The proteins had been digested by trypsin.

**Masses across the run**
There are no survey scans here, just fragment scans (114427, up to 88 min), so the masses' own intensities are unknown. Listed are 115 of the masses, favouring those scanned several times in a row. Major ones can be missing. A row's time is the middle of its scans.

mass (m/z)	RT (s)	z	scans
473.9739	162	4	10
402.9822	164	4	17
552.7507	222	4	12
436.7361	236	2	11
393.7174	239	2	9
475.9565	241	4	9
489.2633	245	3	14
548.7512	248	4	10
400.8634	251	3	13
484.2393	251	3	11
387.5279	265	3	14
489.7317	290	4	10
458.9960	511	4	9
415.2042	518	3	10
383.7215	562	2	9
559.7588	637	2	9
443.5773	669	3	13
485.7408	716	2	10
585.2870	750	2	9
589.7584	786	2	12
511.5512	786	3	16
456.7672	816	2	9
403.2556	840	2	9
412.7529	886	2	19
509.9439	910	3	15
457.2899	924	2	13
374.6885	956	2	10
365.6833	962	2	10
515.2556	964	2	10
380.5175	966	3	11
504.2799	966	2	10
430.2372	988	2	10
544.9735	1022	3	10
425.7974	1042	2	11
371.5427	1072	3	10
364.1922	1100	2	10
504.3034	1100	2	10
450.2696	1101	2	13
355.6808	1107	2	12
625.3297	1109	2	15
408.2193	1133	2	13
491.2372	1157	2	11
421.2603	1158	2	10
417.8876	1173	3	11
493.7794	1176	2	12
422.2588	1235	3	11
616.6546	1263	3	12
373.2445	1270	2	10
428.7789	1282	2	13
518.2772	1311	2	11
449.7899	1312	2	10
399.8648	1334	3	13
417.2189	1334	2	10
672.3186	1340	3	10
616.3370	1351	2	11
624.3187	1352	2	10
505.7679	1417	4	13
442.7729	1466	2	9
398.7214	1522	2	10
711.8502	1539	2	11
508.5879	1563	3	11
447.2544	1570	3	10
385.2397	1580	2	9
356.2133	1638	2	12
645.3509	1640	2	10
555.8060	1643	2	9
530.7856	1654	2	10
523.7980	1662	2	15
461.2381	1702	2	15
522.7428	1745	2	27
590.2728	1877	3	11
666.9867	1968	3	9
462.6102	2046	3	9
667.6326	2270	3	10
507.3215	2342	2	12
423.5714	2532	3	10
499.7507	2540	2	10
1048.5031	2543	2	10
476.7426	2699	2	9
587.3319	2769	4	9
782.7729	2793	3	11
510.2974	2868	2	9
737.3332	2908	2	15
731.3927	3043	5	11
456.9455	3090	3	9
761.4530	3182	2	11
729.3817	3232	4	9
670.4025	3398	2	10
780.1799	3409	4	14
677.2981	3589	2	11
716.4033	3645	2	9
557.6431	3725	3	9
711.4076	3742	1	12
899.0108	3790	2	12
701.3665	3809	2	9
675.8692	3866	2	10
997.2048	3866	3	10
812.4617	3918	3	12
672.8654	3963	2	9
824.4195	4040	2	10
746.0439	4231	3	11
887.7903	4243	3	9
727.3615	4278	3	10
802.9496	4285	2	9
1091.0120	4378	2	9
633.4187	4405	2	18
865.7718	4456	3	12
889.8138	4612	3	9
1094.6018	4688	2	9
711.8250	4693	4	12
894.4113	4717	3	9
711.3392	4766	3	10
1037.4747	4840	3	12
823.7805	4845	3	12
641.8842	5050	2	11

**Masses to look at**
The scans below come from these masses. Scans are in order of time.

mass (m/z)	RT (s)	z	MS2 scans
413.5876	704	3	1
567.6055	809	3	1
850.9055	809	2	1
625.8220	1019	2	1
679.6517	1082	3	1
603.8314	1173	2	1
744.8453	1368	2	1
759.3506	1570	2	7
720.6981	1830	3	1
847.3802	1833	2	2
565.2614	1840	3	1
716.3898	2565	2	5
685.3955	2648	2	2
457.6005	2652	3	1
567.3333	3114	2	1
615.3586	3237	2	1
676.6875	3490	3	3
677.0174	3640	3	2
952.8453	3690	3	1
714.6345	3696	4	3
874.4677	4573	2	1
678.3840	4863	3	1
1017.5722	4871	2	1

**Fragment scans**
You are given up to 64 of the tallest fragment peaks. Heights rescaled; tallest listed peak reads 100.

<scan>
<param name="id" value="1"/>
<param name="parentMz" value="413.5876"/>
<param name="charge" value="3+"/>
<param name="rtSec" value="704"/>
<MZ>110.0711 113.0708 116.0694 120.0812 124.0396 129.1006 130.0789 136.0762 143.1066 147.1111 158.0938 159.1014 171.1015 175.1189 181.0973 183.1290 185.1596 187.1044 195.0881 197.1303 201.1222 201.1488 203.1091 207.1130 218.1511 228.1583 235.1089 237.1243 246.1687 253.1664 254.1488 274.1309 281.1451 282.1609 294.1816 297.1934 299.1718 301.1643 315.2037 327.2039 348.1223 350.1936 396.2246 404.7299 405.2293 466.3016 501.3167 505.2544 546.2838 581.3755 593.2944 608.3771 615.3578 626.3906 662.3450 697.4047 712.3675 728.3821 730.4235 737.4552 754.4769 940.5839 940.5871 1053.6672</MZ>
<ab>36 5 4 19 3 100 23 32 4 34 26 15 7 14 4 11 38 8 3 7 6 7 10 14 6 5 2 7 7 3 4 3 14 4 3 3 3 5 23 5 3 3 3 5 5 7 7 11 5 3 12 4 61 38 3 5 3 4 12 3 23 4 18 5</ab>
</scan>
ID: NAISVKPTLPAK
Conf.: 99%
Other contenders: none close
What each peak is: y1 147.1111, y2 218.1511, y3 315.2037, y6 626.3906, y7 754.4769, y9 940.5839, y10 1053.6672, b3 299.1718, y2-NH3 201.1222, y3-H2O 297.1934, y6-H2O 608.3771, y7-NH3 737.4552, a2 158.0938, int(KPT) 327.2039

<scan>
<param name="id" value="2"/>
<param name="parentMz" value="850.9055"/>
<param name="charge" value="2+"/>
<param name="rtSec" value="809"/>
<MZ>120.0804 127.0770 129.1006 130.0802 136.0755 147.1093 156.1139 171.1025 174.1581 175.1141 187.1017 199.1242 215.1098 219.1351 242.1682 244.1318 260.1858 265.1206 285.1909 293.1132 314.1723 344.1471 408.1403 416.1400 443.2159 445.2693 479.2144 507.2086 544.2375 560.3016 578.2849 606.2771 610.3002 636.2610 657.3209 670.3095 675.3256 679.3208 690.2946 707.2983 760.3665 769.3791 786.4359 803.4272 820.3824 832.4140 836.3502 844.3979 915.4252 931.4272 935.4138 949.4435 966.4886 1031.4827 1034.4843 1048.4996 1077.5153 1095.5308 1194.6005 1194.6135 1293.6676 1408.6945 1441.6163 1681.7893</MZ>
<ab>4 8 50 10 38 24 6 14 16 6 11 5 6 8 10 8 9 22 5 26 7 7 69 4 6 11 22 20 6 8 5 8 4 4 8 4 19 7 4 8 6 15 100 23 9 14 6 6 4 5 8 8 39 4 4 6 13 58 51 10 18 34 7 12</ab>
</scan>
ID: YEDVVEYKDDNAIK
Conf.: 99%
Other contenders: none close
What each peak is: y5 560.3016, y6 675.3256, y7 803.4272, y8 966.4886, y9 1095.5308, y10 1194.6005, y11 1293.6676, y12 1408.6945, y13(2+) 769.3791, b2 293.1132, b3 408.1403, b4 507.2086, b5 606.2771, b12 1441.6163, y1-H2O 129.1006, y6-H2O 657.3209, y9-H2O 1077.5153, y13-H2O(2+) 760.3665, a2 265.1206, a4 479.2144, a5 578.2849, int(DVV) 314.1723, int(EDV) 344.1471, int(DDNA) 416.1400, int(EDVV) 443.2159, Imm-Y 136.0755

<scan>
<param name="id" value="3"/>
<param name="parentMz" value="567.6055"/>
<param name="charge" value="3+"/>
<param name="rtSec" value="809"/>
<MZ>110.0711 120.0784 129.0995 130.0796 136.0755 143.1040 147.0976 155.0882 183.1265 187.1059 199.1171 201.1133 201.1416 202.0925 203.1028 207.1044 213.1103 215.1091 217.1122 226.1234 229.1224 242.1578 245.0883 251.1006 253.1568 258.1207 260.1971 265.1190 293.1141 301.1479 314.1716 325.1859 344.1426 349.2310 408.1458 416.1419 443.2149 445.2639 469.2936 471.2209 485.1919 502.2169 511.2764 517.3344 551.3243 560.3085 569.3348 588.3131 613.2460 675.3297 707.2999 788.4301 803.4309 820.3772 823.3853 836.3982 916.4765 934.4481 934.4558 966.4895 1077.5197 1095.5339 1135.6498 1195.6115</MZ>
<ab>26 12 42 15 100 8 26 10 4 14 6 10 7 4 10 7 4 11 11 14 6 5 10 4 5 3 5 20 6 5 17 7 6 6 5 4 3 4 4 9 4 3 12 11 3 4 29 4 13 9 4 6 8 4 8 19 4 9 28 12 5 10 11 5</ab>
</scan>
Same neutral mass as scan 2, at another charge and at about the same time. Recurring here: scan 2's b2, b3, y5, y6, y7, y8 and y9.
ID: YEDVVEYKDDNAIK
Conf.: 99%
Other contenders: none close
What each peak is: y2 260.1971, y5 560.3085, y6 675.3297, y7 803.4309, y8 966.4895, y9 1095.5339, b2 293.1141, b3 408.1458, y9-H2O 1077.5197, a2 265.1190, int(DVV) 314.1716, int(DDNA) 416.1419, int(EDVV) 443.2149, Imm-Y 136.0755

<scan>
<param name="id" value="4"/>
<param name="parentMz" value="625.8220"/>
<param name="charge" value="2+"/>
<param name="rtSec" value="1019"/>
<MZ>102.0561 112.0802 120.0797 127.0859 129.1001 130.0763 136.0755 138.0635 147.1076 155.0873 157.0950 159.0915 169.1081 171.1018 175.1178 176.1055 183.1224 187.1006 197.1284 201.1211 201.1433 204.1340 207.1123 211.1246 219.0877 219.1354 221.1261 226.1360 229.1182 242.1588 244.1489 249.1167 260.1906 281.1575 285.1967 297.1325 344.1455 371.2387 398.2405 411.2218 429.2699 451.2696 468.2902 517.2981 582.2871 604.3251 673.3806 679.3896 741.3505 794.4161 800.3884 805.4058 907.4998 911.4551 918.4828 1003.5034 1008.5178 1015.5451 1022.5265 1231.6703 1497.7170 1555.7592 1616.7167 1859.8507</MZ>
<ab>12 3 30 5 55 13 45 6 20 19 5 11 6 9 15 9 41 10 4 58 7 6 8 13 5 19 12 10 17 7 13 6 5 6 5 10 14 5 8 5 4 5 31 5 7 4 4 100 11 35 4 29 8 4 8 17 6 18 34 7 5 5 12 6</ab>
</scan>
ID: YAPISNIDATGK with an M+1 precursor
Conf.: 75%
Other contenders: none close
What each peak is: y2 204.1340, y6 604.3251, y8 805.4058, y9 918.4828, y10 1015.5451, a2 207.1123, Imm-Y 136.0755

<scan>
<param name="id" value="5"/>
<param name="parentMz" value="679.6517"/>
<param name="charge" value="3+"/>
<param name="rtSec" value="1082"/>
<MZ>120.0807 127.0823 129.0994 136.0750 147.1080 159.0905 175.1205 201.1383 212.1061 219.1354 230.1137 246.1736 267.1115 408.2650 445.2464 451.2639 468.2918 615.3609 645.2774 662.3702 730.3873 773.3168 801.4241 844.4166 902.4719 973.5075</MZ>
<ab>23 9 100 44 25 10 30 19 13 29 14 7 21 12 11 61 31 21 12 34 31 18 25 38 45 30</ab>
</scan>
ID: THDGSFQQYATADAVQAAR
Conf.: 90%
Other contenders: none close
What each peak is: y1 175.1205, y4 445.2464, y6 615.3609, y7 730.3873, y8 801.4241, y9 902.4719, y10 973.5075, b7 773.3168, b12-H2O(2+) 645.2774, Imm-F 120.0807, Imm-Y 136.0750

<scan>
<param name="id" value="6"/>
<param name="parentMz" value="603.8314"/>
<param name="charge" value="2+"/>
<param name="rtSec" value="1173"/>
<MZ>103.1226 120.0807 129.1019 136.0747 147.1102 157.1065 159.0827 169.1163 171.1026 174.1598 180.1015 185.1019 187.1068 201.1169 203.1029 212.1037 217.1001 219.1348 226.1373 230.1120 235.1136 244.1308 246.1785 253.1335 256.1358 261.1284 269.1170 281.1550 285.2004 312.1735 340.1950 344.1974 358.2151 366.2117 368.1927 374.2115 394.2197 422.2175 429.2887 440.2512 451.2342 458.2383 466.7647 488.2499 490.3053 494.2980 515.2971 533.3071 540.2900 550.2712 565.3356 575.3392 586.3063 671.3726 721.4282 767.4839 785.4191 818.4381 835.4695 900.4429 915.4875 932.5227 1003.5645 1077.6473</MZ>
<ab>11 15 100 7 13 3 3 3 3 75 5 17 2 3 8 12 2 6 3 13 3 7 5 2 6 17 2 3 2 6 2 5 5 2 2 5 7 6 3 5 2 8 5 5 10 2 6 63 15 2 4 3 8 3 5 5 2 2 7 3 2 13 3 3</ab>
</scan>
ID: TTAPNGVAFTVK with an M+1 precursor
Conf.: 90%
Other contenders: none close
What each peak is: y2 246.1785, y4 494.2980, y5 565.3356, y7 721.4282, y8 835.4695, y9 932.5227, y9(2+) 466.7647, y10 1003.5645, b2 203.1029, y1-H2O 129.1019, y8-NH3 818.4381, y9-NH3 915.4875, Imm-F 120.0807

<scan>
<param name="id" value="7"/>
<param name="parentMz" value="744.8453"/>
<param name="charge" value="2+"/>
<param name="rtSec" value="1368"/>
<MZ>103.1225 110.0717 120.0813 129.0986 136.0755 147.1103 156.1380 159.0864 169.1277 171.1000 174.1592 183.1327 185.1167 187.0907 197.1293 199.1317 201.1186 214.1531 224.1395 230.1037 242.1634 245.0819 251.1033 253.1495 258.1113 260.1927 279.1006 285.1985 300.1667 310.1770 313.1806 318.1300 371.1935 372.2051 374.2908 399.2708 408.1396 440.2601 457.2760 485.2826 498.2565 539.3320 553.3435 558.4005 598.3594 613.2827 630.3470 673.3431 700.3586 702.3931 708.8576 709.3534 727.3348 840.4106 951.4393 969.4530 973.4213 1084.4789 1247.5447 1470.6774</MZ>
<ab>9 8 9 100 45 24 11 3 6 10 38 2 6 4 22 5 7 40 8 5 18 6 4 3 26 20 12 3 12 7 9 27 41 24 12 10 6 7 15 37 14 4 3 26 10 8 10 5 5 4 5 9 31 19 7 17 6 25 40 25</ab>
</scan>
ID: QIYDELNDTSYK
Conf.: 99%
Other contenders: none close
What each peak is: y2 310.1770, y4 498.2565, y5 613.2827, y7 840.4106, y8 969.4530, y9 1084.4789, y10 1247.5447, y8-H2O 951.4393, b2-H2O 224.1395, b8-H2O 973.4213, a2 214.1531, int(YDE) 408.1396, Imm-Y 136.0755

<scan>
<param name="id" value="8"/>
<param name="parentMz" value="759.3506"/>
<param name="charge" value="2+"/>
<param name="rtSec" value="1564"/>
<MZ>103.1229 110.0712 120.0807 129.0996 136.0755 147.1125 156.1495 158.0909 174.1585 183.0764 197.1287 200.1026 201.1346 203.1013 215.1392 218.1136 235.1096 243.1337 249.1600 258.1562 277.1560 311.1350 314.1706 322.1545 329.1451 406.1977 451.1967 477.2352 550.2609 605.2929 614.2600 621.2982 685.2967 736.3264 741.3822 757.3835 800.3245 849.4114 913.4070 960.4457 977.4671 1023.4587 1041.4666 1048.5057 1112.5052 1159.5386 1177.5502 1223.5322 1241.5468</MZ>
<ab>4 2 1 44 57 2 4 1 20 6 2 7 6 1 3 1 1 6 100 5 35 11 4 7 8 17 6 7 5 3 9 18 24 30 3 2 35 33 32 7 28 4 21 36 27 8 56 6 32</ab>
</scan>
ID: YIEAQLDAYEM[+15.9949]R
Conf.: 99%
Other contenders: none close
What each peak is: y2 322.1545, y3 451.1967, y4 614.2600, y5 685.2967, y6 800.3245, y7 913.4070, y8 1041.4666, y9 1112.5052, y10 1241.5468, b2 277.1560, b3 406.1977, b4 477.2352, b5 605.2929, y1-NH3 158.0909, y2-CH4SO 258.1562, y4-CH4SO 550.2609, y5-CH4SO 621.2982, y6-CH4SO 736.3264, y7-CH4SO 849.4114, y8-CH4SO 977.4671, y8-H2O 1023.4587, y9-CH4SO 1048.5057, y10-CH4SO 1177.5502, y10-H2O 1223.5322, a2 249.1600, int(AQ) 200.1026, int(IE-CO) 215.1392, int(AY) 235.1096, int(IE) 243.1337, int(EAQ-H2O) 311.1350, int(IEA) 314.1706, int(EAQ) 329.1451, Imm-Y 136.0755

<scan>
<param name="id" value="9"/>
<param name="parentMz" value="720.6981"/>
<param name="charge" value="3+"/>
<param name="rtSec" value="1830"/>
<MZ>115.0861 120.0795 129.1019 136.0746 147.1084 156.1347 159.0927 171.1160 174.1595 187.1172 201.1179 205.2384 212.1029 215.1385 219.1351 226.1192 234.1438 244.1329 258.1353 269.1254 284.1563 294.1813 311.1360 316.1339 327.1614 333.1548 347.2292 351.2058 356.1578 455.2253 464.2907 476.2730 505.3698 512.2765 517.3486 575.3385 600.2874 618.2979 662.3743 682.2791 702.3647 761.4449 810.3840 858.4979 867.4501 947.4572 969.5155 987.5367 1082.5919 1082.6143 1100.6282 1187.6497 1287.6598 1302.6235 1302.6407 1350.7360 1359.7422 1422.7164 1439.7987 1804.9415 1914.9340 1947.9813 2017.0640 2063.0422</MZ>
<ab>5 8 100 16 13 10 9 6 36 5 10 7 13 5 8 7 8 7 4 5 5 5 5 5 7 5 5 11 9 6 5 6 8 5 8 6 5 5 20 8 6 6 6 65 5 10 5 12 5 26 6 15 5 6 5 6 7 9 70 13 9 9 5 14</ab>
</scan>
ID: PNGSPNDKYSLEPVSVELSK
Conf.: 99%
Other contenders: none close
What each peak is: y2 234.1438, y3 347.2292, y4 476.2730, y5 575.3385, y6 662.3743, y7 761.4449, y8 858.4979, y9 987.5367, y10 1100.6282, y11 1187.6497, y12 1350.7360, y16 1804.9415, y19 2063.0422, b2 212.1029, b3 269.1254, b4 356.1578, b7 682.2791, b8 810.3840, y1-H2O 129.1019, y9-H2O 969.5155, y10-H2O 1082.6143, int(PNDK) 455.2253, int(PVSVE) 512.2765, Imm-Y 136.0746

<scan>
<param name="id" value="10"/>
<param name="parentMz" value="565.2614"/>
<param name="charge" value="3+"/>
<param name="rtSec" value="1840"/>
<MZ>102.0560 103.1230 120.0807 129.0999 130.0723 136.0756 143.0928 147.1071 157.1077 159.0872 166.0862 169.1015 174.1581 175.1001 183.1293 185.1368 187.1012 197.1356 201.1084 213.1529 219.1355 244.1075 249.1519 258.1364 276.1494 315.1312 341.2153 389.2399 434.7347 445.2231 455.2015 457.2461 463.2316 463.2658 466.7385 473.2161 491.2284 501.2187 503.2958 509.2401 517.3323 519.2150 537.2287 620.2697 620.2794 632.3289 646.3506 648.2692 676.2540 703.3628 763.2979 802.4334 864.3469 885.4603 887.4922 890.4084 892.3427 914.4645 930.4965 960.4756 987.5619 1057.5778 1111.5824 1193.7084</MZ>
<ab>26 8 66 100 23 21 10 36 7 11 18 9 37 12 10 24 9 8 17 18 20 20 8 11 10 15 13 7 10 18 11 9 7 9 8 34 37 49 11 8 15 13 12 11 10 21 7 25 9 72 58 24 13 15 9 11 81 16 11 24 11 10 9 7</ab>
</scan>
ID: DRDNFDEVAENLEK
Conf.: 90%
Other contenders: none close
What each peak is: y3 389.2399, y5 632.3289, y6 703.3628, y7 802.4334, b5 648.2692, b6 763.2979, b7 892.3427, a5 620.2794, a7 864.3469, int(AEN) 315.1312, Imm-E 102.0560, Imm-F 120.0807

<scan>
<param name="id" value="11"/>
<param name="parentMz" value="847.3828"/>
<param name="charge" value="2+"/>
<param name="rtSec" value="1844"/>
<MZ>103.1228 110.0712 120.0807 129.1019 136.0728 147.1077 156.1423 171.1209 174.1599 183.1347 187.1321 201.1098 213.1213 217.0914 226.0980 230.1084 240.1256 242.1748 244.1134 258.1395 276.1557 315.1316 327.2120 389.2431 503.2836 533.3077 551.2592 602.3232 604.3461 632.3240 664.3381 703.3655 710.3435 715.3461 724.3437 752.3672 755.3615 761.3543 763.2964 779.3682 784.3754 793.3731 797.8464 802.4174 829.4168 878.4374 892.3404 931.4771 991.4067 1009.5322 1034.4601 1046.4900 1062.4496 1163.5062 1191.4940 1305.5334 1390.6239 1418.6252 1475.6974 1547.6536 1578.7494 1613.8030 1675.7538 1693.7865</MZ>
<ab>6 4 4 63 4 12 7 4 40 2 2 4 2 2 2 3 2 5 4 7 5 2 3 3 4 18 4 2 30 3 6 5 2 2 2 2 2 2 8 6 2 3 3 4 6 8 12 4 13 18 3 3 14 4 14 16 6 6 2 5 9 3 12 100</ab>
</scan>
Same neutral mass as scan 10, in a different charge state and at about the same time. The peaks in common include that scan's b6, b7, y3, y5, y6 and y7.
ID: DRDNFDEVAENLEK
Conf.: 99%
Other contenders: none close
What each peak is: y2 276.1557, y3 389.2431, y4 503.2836, y5 632.3240, y6 703.3655, y7 802.4174, y8 931.4771, y9 1046.4900, y13 1578.7494, b6 763.2964, b7 892.3404, b8 991.4067, b9 1062.4496, b10 1191.4940, b11 1305.5334, b12 1418.6252, b13 1547.6536, y1-H2O 129.1019, a9 1034.4601, a12 1390.6239, int(AEN) 315.1316, Imm-F 120.0807

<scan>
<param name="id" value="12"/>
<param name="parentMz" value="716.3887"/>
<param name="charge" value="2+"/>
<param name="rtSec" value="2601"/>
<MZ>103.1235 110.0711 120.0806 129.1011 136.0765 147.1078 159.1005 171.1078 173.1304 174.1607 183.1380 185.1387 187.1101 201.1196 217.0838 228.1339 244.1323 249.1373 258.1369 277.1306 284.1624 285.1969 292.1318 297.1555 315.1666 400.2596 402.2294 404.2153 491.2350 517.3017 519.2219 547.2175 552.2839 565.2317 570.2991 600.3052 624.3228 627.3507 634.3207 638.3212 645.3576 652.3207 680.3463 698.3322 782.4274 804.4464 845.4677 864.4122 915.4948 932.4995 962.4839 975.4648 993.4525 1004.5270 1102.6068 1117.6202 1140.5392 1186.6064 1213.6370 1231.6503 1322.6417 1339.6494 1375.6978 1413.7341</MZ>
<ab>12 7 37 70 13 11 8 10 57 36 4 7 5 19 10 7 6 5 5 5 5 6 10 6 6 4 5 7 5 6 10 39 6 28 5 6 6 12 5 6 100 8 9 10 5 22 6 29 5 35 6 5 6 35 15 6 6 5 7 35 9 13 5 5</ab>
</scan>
ID: SIGGLAESSLIDAAK
Conf.: 85%
Other contenders: none close
What each peak is: y4 404.2153, y5 517.3017, y8 804.4464, y10 1004.5270, y11 1117.6202, y13 1231.6503, b2 201.1196, b4 315.1666, b10 915.4948, y1-H2O 129.1011, y13-H2O 1213.6370, b4-H2O 297.1555, a2 173.1304, int(IGG) 228.1339

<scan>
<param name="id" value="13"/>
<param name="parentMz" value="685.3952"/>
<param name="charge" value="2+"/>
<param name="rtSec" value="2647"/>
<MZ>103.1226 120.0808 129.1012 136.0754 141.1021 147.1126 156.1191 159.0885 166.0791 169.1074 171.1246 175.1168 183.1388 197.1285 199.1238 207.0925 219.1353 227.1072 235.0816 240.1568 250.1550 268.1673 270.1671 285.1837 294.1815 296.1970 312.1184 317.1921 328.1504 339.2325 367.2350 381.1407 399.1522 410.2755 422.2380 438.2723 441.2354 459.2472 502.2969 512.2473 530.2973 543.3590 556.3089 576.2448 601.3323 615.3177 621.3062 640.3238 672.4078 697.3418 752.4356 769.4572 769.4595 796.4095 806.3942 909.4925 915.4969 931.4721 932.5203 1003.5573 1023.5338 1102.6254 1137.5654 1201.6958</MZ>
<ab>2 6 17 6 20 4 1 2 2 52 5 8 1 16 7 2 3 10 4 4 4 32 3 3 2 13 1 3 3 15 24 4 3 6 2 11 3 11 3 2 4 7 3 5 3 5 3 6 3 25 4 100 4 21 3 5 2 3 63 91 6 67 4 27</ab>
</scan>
ID: APVVAYPELIAAR
Conf.: 99%
Other contenders: none close
What each peak is: y1 175.1168, y3 317.1921, y5 543.3590, y6 672.4078, y7 769.4572, y8 932.5203, y9 1003.5573, y10 1102.6254, y11 1201.6958, b3 268.1673, b4 367.2350, b5 438.2723, b6 601.3323, y7-NH3 752.4356, y8-NH3 915.4969, b3-H2O 250.1550, a2 141.1021, a5 410.2755, int(PV) 197.1285, int(PVV) 296.1970, int(PVVAY) 530.2973, Imm-Y 136.0754

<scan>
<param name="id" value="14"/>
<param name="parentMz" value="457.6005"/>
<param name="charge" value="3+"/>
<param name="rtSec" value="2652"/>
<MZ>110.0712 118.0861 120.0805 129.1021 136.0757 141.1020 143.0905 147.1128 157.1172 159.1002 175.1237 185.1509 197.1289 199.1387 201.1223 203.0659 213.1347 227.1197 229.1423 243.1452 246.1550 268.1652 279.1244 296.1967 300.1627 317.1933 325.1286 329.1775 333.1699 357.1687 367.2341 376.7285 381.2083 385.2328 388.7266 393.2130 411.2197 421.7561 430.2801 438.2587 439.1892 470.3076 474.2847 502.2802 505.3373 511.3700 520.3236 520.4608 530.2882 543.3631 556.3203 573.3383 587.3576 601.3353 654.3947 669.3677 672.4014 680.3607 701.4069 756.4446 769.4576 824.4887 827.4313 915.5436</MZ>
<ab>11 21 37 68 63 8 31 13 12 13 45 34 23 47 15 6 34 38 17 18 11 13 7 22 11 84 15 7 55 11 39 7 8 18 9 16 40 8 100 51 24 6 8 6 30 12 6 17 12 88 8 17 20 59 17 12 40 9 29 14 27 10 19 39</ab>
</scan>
ID: APVVAYPELIAAR with an M+1 precursor
Conf.: 99%
Other contenders: none close
What each peak is: y2 246.1550, y3 317.1933, y3(2+) 159.1002, y4 430.2801, y5 543.3631, y6 672.4014, y7 769.4576, y7(2+) 385.2328, y9(2+) 502.2802, b3 268.1652, b4 367.2341, b6 601.3353, b8 827.4313, y3-NH3 300.1627, y6-H2O 654.3947, a2 141.1020, a6 573.3383, int(PVV) 296.1967, Imm-Y 136.0757

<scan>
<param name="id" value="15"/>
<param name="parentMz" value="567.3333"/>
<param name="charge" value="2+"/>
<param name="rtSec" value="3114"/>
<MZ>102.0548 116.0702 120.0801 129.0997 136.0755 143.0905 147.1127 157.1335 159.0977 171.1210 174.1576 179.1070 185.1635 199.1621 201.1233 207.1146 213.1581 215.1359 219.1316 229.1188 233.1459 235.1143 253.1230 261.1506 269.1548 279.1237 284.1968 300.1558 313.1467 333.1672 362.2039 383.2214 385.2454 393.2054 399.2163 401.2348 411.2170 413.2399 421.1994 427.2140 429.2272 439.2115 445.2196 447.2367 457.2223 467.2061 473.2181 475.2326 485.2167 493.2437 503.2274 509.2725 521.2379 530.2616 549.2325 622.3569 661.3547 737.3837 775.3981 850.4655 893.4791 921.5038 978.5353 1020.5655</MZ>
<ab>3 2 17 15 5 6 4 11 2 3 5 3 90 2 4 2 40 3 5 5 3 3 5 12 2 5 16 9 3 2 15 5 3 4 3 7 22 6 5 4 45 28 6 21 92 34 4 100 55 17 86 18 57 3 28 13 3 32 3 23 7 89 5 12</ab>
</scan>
ID: LVAIDIFTNK
Conf.: 99%
Other contenders: none close
What each peak is: y1 147.1127, y3 362.2039, y4 509.2725, y5 622.3569, y6 737.3837, y7 850.4655, y8 921.5038, y9 1020.5655, b2 213.1581, b3 284.1968, a2 185.1635, int(AID) 300.1558, int(AIDI) 413.2399, Imm-F 120.0801

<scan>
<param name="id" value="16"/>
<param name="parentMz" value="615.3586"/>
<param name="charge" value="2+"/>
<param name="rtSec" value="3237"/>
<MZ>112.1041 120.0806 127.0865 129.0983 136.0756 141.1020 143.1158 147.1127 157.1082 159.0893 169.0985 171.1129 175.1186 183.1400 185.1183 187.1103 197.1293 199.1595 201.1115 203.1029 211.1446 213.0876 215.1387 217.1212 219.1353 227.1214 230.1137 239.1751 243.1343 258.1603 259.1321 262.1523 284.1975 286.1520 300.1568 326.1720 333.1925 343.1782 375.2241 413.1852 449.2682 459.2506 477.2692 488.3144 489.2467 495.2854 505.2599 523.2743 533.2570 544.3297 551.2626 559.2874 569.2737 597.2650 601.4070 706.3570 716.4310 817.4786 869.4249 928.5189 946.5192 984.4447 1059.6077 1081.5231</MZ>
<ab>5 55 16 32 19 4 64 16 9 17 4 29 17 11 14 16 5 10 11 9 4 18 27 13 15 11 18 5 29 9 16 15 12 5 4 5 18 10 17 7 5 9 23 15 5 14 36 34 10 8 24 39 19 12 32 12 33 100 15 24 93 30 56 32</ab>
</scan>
ID: GILETDLLLSR
Conf.: 99%
Other contenders: none close
What each peak is: y1 175.1186, y2 262.1523, y4 488.3144, y5 601.4070, y6 716.4310, y7 817.4786, y8 946.5192, y9 1059.6077, b2 171.1129, b3 284.1975, y1-H2O 157.1082, y8-H2O 928.5189, a2 143.1158

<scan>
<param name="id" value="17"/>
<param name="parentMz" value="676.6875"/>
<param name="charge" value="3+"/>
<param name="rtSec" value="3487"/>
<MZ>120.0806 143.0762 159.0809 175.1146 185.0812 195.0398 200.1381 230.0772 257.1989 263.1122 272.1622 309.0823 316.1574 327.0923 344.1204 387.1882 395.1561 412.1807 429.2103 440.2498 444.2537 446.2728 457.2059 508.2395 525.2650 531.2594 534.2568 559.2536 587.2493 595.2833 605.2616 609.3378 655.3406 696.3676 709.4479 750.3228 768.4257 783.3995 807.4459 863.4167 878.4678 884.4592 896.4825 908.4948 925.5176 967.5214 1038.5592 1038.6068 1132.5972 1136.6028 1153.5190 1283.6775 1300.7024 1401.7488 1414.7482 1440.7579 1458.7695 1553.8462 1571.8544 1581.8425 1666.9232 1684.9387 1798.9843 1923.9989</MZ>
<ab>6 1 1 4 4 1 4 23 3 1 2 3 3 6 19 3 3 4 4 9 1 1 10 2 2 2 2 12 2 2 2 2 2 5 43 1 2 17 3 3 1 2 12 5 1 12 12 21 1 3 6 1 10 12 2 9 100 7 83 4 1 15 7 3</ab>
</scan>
ID: DNNLLGTFDLTDIRPAPR
Conf.: 99%
Other contenders: none close
What each peak is: y6 709.4479, y8 925.5176, y9 1038.6068, y11 1300.7024, y12 1401.7488, y13 1458.7695, y14 1571.8544, y15 1684.9387, y16 1798.9843, b2 230.0772, b3 344.1204, b4 457.2059, y7-NH3 807.4459, y8-NH3 908.4948, y10-NH3 1136.6028, y11-NH3 1283.6775, y13-H2O 1440.7579, y14-H2O 1553.8462, y15-H2O 1666.9232, b3-NH3 327.0923, a4 429.2103, int(LGT) 272.1622, Imm-F 120.0806

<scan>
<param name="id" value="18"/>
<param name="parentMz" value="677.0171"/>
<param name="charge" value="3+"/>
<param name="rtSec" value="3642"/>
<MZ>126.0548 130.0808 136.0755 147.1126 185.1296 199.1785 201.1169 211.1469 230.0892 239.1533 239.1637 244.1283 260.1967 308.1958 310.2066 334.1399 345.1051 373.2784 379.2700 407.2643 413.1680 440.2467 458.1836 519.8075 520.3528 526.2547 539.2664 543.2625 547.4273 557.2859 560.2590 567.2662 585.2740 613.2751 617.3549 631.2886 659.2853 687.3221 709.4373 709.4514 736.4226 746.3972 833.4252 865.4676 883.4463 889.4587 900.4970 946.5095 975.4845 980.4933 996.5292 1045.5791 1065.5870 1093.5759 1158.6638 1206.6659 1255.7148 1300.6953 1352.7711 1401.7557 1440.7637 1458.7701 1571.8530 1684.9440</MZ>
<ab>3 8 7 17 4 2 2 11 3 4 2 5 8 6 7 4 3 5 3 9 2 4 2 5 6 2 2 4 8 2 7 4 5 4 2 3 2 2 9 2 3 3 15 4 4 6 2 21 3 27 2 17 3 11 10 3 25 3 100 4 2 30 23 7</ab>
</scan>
Against scan 17, this peptide measures about 0.99 Da heavier. Recurring here: that scan's y6, y11, y12, y13, y14 and y15. Moved by the same mass: scan 17's b3 to 345.1051, b4 to 458.1836.
ID: DNN[+0.9840]LLGTFDLTDIRPAPR
Conf.: 60%
Other contenders: DN[+0.9840]NLLGTFDLTDIRPAPR (20%)
The doubt is over which residue is modified.
What each peak is for the leading candidate: y6 709.4514, y9(2+) 519.8075, y11 1300.6953, y12 1401.7557, y13 1458.7701, y14 1571.8530, y15 1684.9440, y16(2+) 900.4970, b3 345.1051, b4 458.1836, y13-H2O 1440.7637

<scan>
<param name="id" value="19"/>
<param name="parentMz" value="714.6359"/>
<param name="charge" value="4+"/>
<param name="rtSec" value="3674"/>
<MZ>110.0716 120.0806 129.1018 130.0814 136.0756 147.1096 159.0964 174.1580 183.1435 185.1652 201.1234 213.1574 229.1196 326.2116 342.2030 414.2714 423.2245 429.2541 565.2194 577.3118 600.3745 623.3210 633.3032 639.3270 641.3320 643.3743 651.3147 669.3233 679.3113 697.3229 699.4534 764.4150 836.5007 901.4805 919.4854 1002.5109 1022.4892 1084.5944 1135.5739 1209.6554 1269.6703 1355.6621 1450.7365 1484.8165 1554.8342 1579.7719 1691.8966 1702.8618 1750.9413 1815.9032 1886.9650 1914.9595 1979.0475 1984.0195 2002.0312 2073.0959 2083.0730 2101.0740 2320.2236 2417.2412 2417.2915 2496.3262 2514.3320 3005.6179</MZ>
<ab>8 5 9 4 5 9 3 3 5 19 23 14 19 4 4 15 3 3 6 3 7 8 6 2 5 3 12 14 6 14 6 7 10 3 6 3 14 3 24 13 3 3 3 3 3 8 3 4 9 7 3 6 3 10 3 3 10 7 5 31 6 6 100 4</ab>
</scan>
ID: DLIPPLDILDHEKEYEVHVSVPGIK
Conf.: 99%
Other contenders: none close
What each peak is: y4 414.2714, y6 600.3745, y8 836.5007, y13 1484.8165, y15 1750.9413, y17 1979.0475, y20 2320.2236, y21 2417.2915, y22 2514.3320, b2 229.1196, b3 342.2030, b7 764.4150, y1-H2O 129.1018, y11-H2O 1209.6554, y22-H2O 2496.3262, b17-H2O 2002.0312, a2 201.1234, int(PPLD) 423.2245, Imm-H 110.0716, Imm-Y 136.0756

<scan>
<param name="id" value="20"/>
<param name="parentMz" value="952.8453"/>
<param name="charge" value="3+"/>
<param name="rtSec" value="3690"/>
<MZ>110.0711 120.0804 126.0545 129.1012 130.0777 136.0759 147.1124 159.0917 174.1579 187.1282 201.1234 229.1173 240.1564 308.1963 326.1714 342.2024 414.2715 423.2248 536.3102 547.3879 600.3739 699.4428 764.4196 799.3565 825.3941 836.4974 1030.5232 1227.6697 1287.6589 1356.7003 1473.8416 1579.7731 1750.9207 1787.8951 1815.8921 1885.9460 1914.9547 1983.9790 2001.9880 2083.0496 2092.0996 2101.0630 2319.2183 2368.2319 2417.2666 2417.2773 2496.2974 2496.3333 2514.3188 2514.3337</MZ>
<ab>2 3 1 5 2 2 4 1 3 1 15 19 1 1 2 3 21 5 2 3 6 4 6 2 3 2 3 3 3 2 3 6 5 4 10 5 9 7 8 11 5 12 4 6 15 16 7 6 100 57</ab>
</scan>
ID: DLIPPLDILDHEKEYEVHVSVPGIK with an M+1 precursor
Conf.: 99%
Other contenders: none close
What each peak is: y1 147.1124, y4 414.2715, y6 600.3739, y7 699.4428, y8 836.4974, y11 1227.6697, y12 1356.7003, y15 1750.9207, y18 2092.0996, y21 2417.2666, y22 2514.3188, b2 229.1173, b3 342.2024, b5 536.3102, b7 764.4196, y1-H2O 129.1012, y22-H2O 2496.2974, b17-H2O 2001.9880, a2 201.1234, int(IPP) 308.1963, int(PLD) 326.1714, int(PPLD) 423.2248, Imm-H 110.0711, Imm-Y 136.0759

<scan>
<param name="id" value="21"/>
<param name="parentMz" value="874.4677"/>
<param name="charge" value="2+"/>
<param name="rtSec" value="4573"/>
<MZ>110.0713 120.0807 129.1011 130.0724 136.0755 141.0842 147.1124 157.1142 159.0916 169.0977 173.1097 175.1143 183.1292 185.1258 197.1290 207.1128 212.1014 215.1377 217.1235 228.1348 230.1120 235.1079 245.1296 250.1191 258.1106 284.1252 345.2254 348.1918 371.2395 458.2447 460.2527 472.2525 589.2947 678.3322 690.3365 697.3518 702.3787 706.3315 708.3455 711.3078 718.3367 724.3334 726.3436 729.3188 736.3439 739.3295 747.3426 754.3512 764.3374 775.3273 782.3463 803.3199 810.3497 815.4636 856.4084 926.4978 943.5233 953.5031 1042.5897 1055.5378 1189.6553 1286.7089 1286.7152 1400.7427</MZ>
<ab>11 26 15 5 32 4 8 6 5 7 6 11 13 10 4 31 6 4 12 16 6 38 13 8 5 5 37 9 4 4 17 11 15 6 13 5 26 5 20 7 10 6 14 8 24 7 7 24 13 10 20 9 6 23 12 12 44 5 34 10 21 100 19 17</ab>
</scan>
ID: AYLNPFVQIIEN[+0.9840]GLR
Conf.: 99%
Other contenders: none close
What each peak is: y3 345.2254, y4 460.2527, y5 589.2947, y6 702.3787, y7 815.4636, y8 943.5233, y9 1042.5897, y10 1189.6553, y11 1286.7089, y12 1400.7427, b2 235.1079, b3 348.1918, y8-NH3 926.4978, a2 207.1128, int(NP) 212.1014, int(LN) 228.1348, int(PF) 245.1296, int(LNPF) 472.2525, Imm-F 120.0807, Imm-Y 136.0755

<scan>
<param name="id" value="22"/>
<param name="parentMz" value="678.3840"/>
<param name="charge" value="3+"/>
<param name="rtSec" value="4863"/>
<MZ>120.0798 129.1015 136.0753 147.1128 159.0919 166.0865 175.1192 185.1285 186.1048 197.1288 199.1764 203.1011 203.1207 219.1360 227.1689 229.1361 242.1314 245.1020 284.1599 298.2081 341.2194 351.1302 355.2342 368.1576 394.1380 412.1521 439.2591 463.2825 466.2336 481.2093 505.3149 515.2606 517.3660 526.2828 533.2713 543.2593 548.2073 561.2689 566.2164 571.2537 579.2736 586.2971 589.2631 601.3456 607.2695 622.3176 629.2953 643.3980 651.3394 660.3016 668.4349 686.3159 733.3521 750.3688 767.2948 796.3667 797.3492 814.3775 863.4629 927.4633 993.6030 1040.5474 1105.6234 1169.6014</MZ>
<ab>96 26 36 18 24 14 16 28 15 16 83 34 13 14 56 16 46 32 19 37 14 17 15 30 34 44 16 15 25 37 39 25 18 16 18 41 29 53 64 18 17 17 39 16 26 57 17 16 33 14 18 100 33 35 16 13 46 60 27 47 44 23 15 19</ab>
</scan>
ID: LIALGLSPVEIIQGYTM[+15.9949]AK
Conf.: 98%
Other contenders: none close
What each peak is: y1 147.1128, y4 466.2336, y5 629.2953, y6 686.3159, y7 814.3775, y8 927.4633, y9 1040.5474, y10 1169.6014, b7 668.4349, b10 993.6030, y1-H2O 129.1015, y6-CH4SO 622.3176, y7-H2O 796.3667, y7-NH3 797.3492, y8-CH4SO 863.4629, int(SPV) 284.1599, int(IIQ) 355.2342, int(YTM[+15.9949]) 412.1521, int(PVEI) 439.2591, Imm-Y 136.0753

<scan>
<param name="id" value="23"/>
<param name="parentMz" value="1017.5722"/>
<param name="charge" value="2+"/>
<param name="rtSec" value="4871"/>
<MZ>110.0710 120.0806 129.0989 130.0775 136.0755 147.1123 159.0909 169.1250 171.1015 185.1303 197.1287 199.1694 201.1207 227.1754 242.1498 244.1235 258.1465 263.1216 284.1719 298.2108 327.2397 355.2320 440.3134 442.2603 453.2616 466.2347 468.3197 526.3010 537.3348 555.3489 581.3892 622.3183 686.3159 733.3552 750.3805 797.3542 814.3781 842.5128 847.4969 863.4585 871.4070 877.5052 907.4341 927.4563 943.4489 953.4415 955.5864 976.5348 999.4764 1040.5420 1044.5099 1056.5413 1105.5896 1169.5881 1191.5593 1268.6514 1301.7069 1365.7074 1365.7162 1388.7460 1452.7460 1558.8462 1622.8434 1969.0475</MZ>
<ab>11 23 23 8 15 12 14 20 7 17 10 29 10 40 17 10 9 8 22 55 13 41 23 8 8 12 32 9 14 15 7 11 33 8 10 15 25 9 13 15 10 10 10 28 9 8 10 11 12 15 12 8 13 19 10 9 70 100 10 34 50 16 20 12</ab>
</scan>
ID: LIALGLSPVEIIQGYTM[+15.9949]AK with an M+1 precursor
Conf.: 99%
Other contenders: none close
What each peak is: y1 147.1123, y4 466.2347, y6 686.3159, y7 814.3781, y8 927.4563, y9 1040.5420, y10 1169.5881, y11 1268.6514, y12 1365.7074, y13 1452.7460, y15 1622.8434, b2 227.1754, b3 298.2108, b5 468.3197, y2-NH3 201.1207, y6-CH4SO 622.3183, y7-CH4SO 750.3805, y7-NH3 797.3542, y8-CH4SO 863.4585, y10-CH4SO 1105.5896, y12-CH4SO 1301.7069, y13-CH4SO 1388.7460, y15-CH4SO 1558.8462, int(IA) 185.1303, int(PV) 197.1287, int(IQ) 242.1498, int(GLS) 258.1465, int(IIQ) 355.2320, Imm-Y 136.0755

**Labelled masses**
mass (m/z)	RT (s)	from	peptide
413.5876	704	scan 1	NAISVKPTLPAK
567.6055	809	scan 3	YEDVVEYKDDNAIK
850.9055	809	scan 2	YEDVVEYKDDNAIK
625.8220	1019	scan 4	YAPISNIDATGK with an M+1 precursor (uncertain)
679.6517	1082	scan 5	THDGSFQQYATADAVQAAR
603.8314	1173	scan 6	TTAPNGVAFTVK with an M+1 precursor
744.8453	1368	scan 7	QIYDELNDTSYK
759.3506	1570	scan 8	YIEAQLDAYEM[+15.9949]R
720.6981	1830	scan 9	PNGSPNDKYSLEPVSVELSK
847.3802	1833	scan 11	DRDNFDEVAENLEK
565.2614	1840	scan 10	DRDNFDEVAENLEK
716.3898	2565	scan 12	SIGGLAESSLIDAAK
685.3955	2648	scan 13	APVVAYPELIAAR
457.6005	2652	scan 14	APVVAYPELIAAR with an M+1 precursor
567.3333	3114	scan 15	LVAIDIFTNK
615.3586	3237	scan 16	GILETDLLLSR
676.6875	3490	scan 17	DNNLLGTFDLTDIRPAPR
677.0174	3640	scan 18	DNN[+0.9840]LLGTFDLTDIRPAPR (uncertain)
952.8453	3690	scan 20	DLIPPLDILDHEKEYEVHVSVPGIK with an M+1 precursor
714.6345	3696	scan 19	DLIPPLDILDHEKEYEVHVSVPGIK
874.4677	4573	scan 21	AYLNPFVQIIEN[+0.9840]GLR
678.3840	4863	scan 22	LIALGLSPVEIIQGYTM[+15.9949]AK
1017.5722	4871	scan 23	LIALGLSPVEIIQGYTM[+15.9949]AK with an M+1 precursor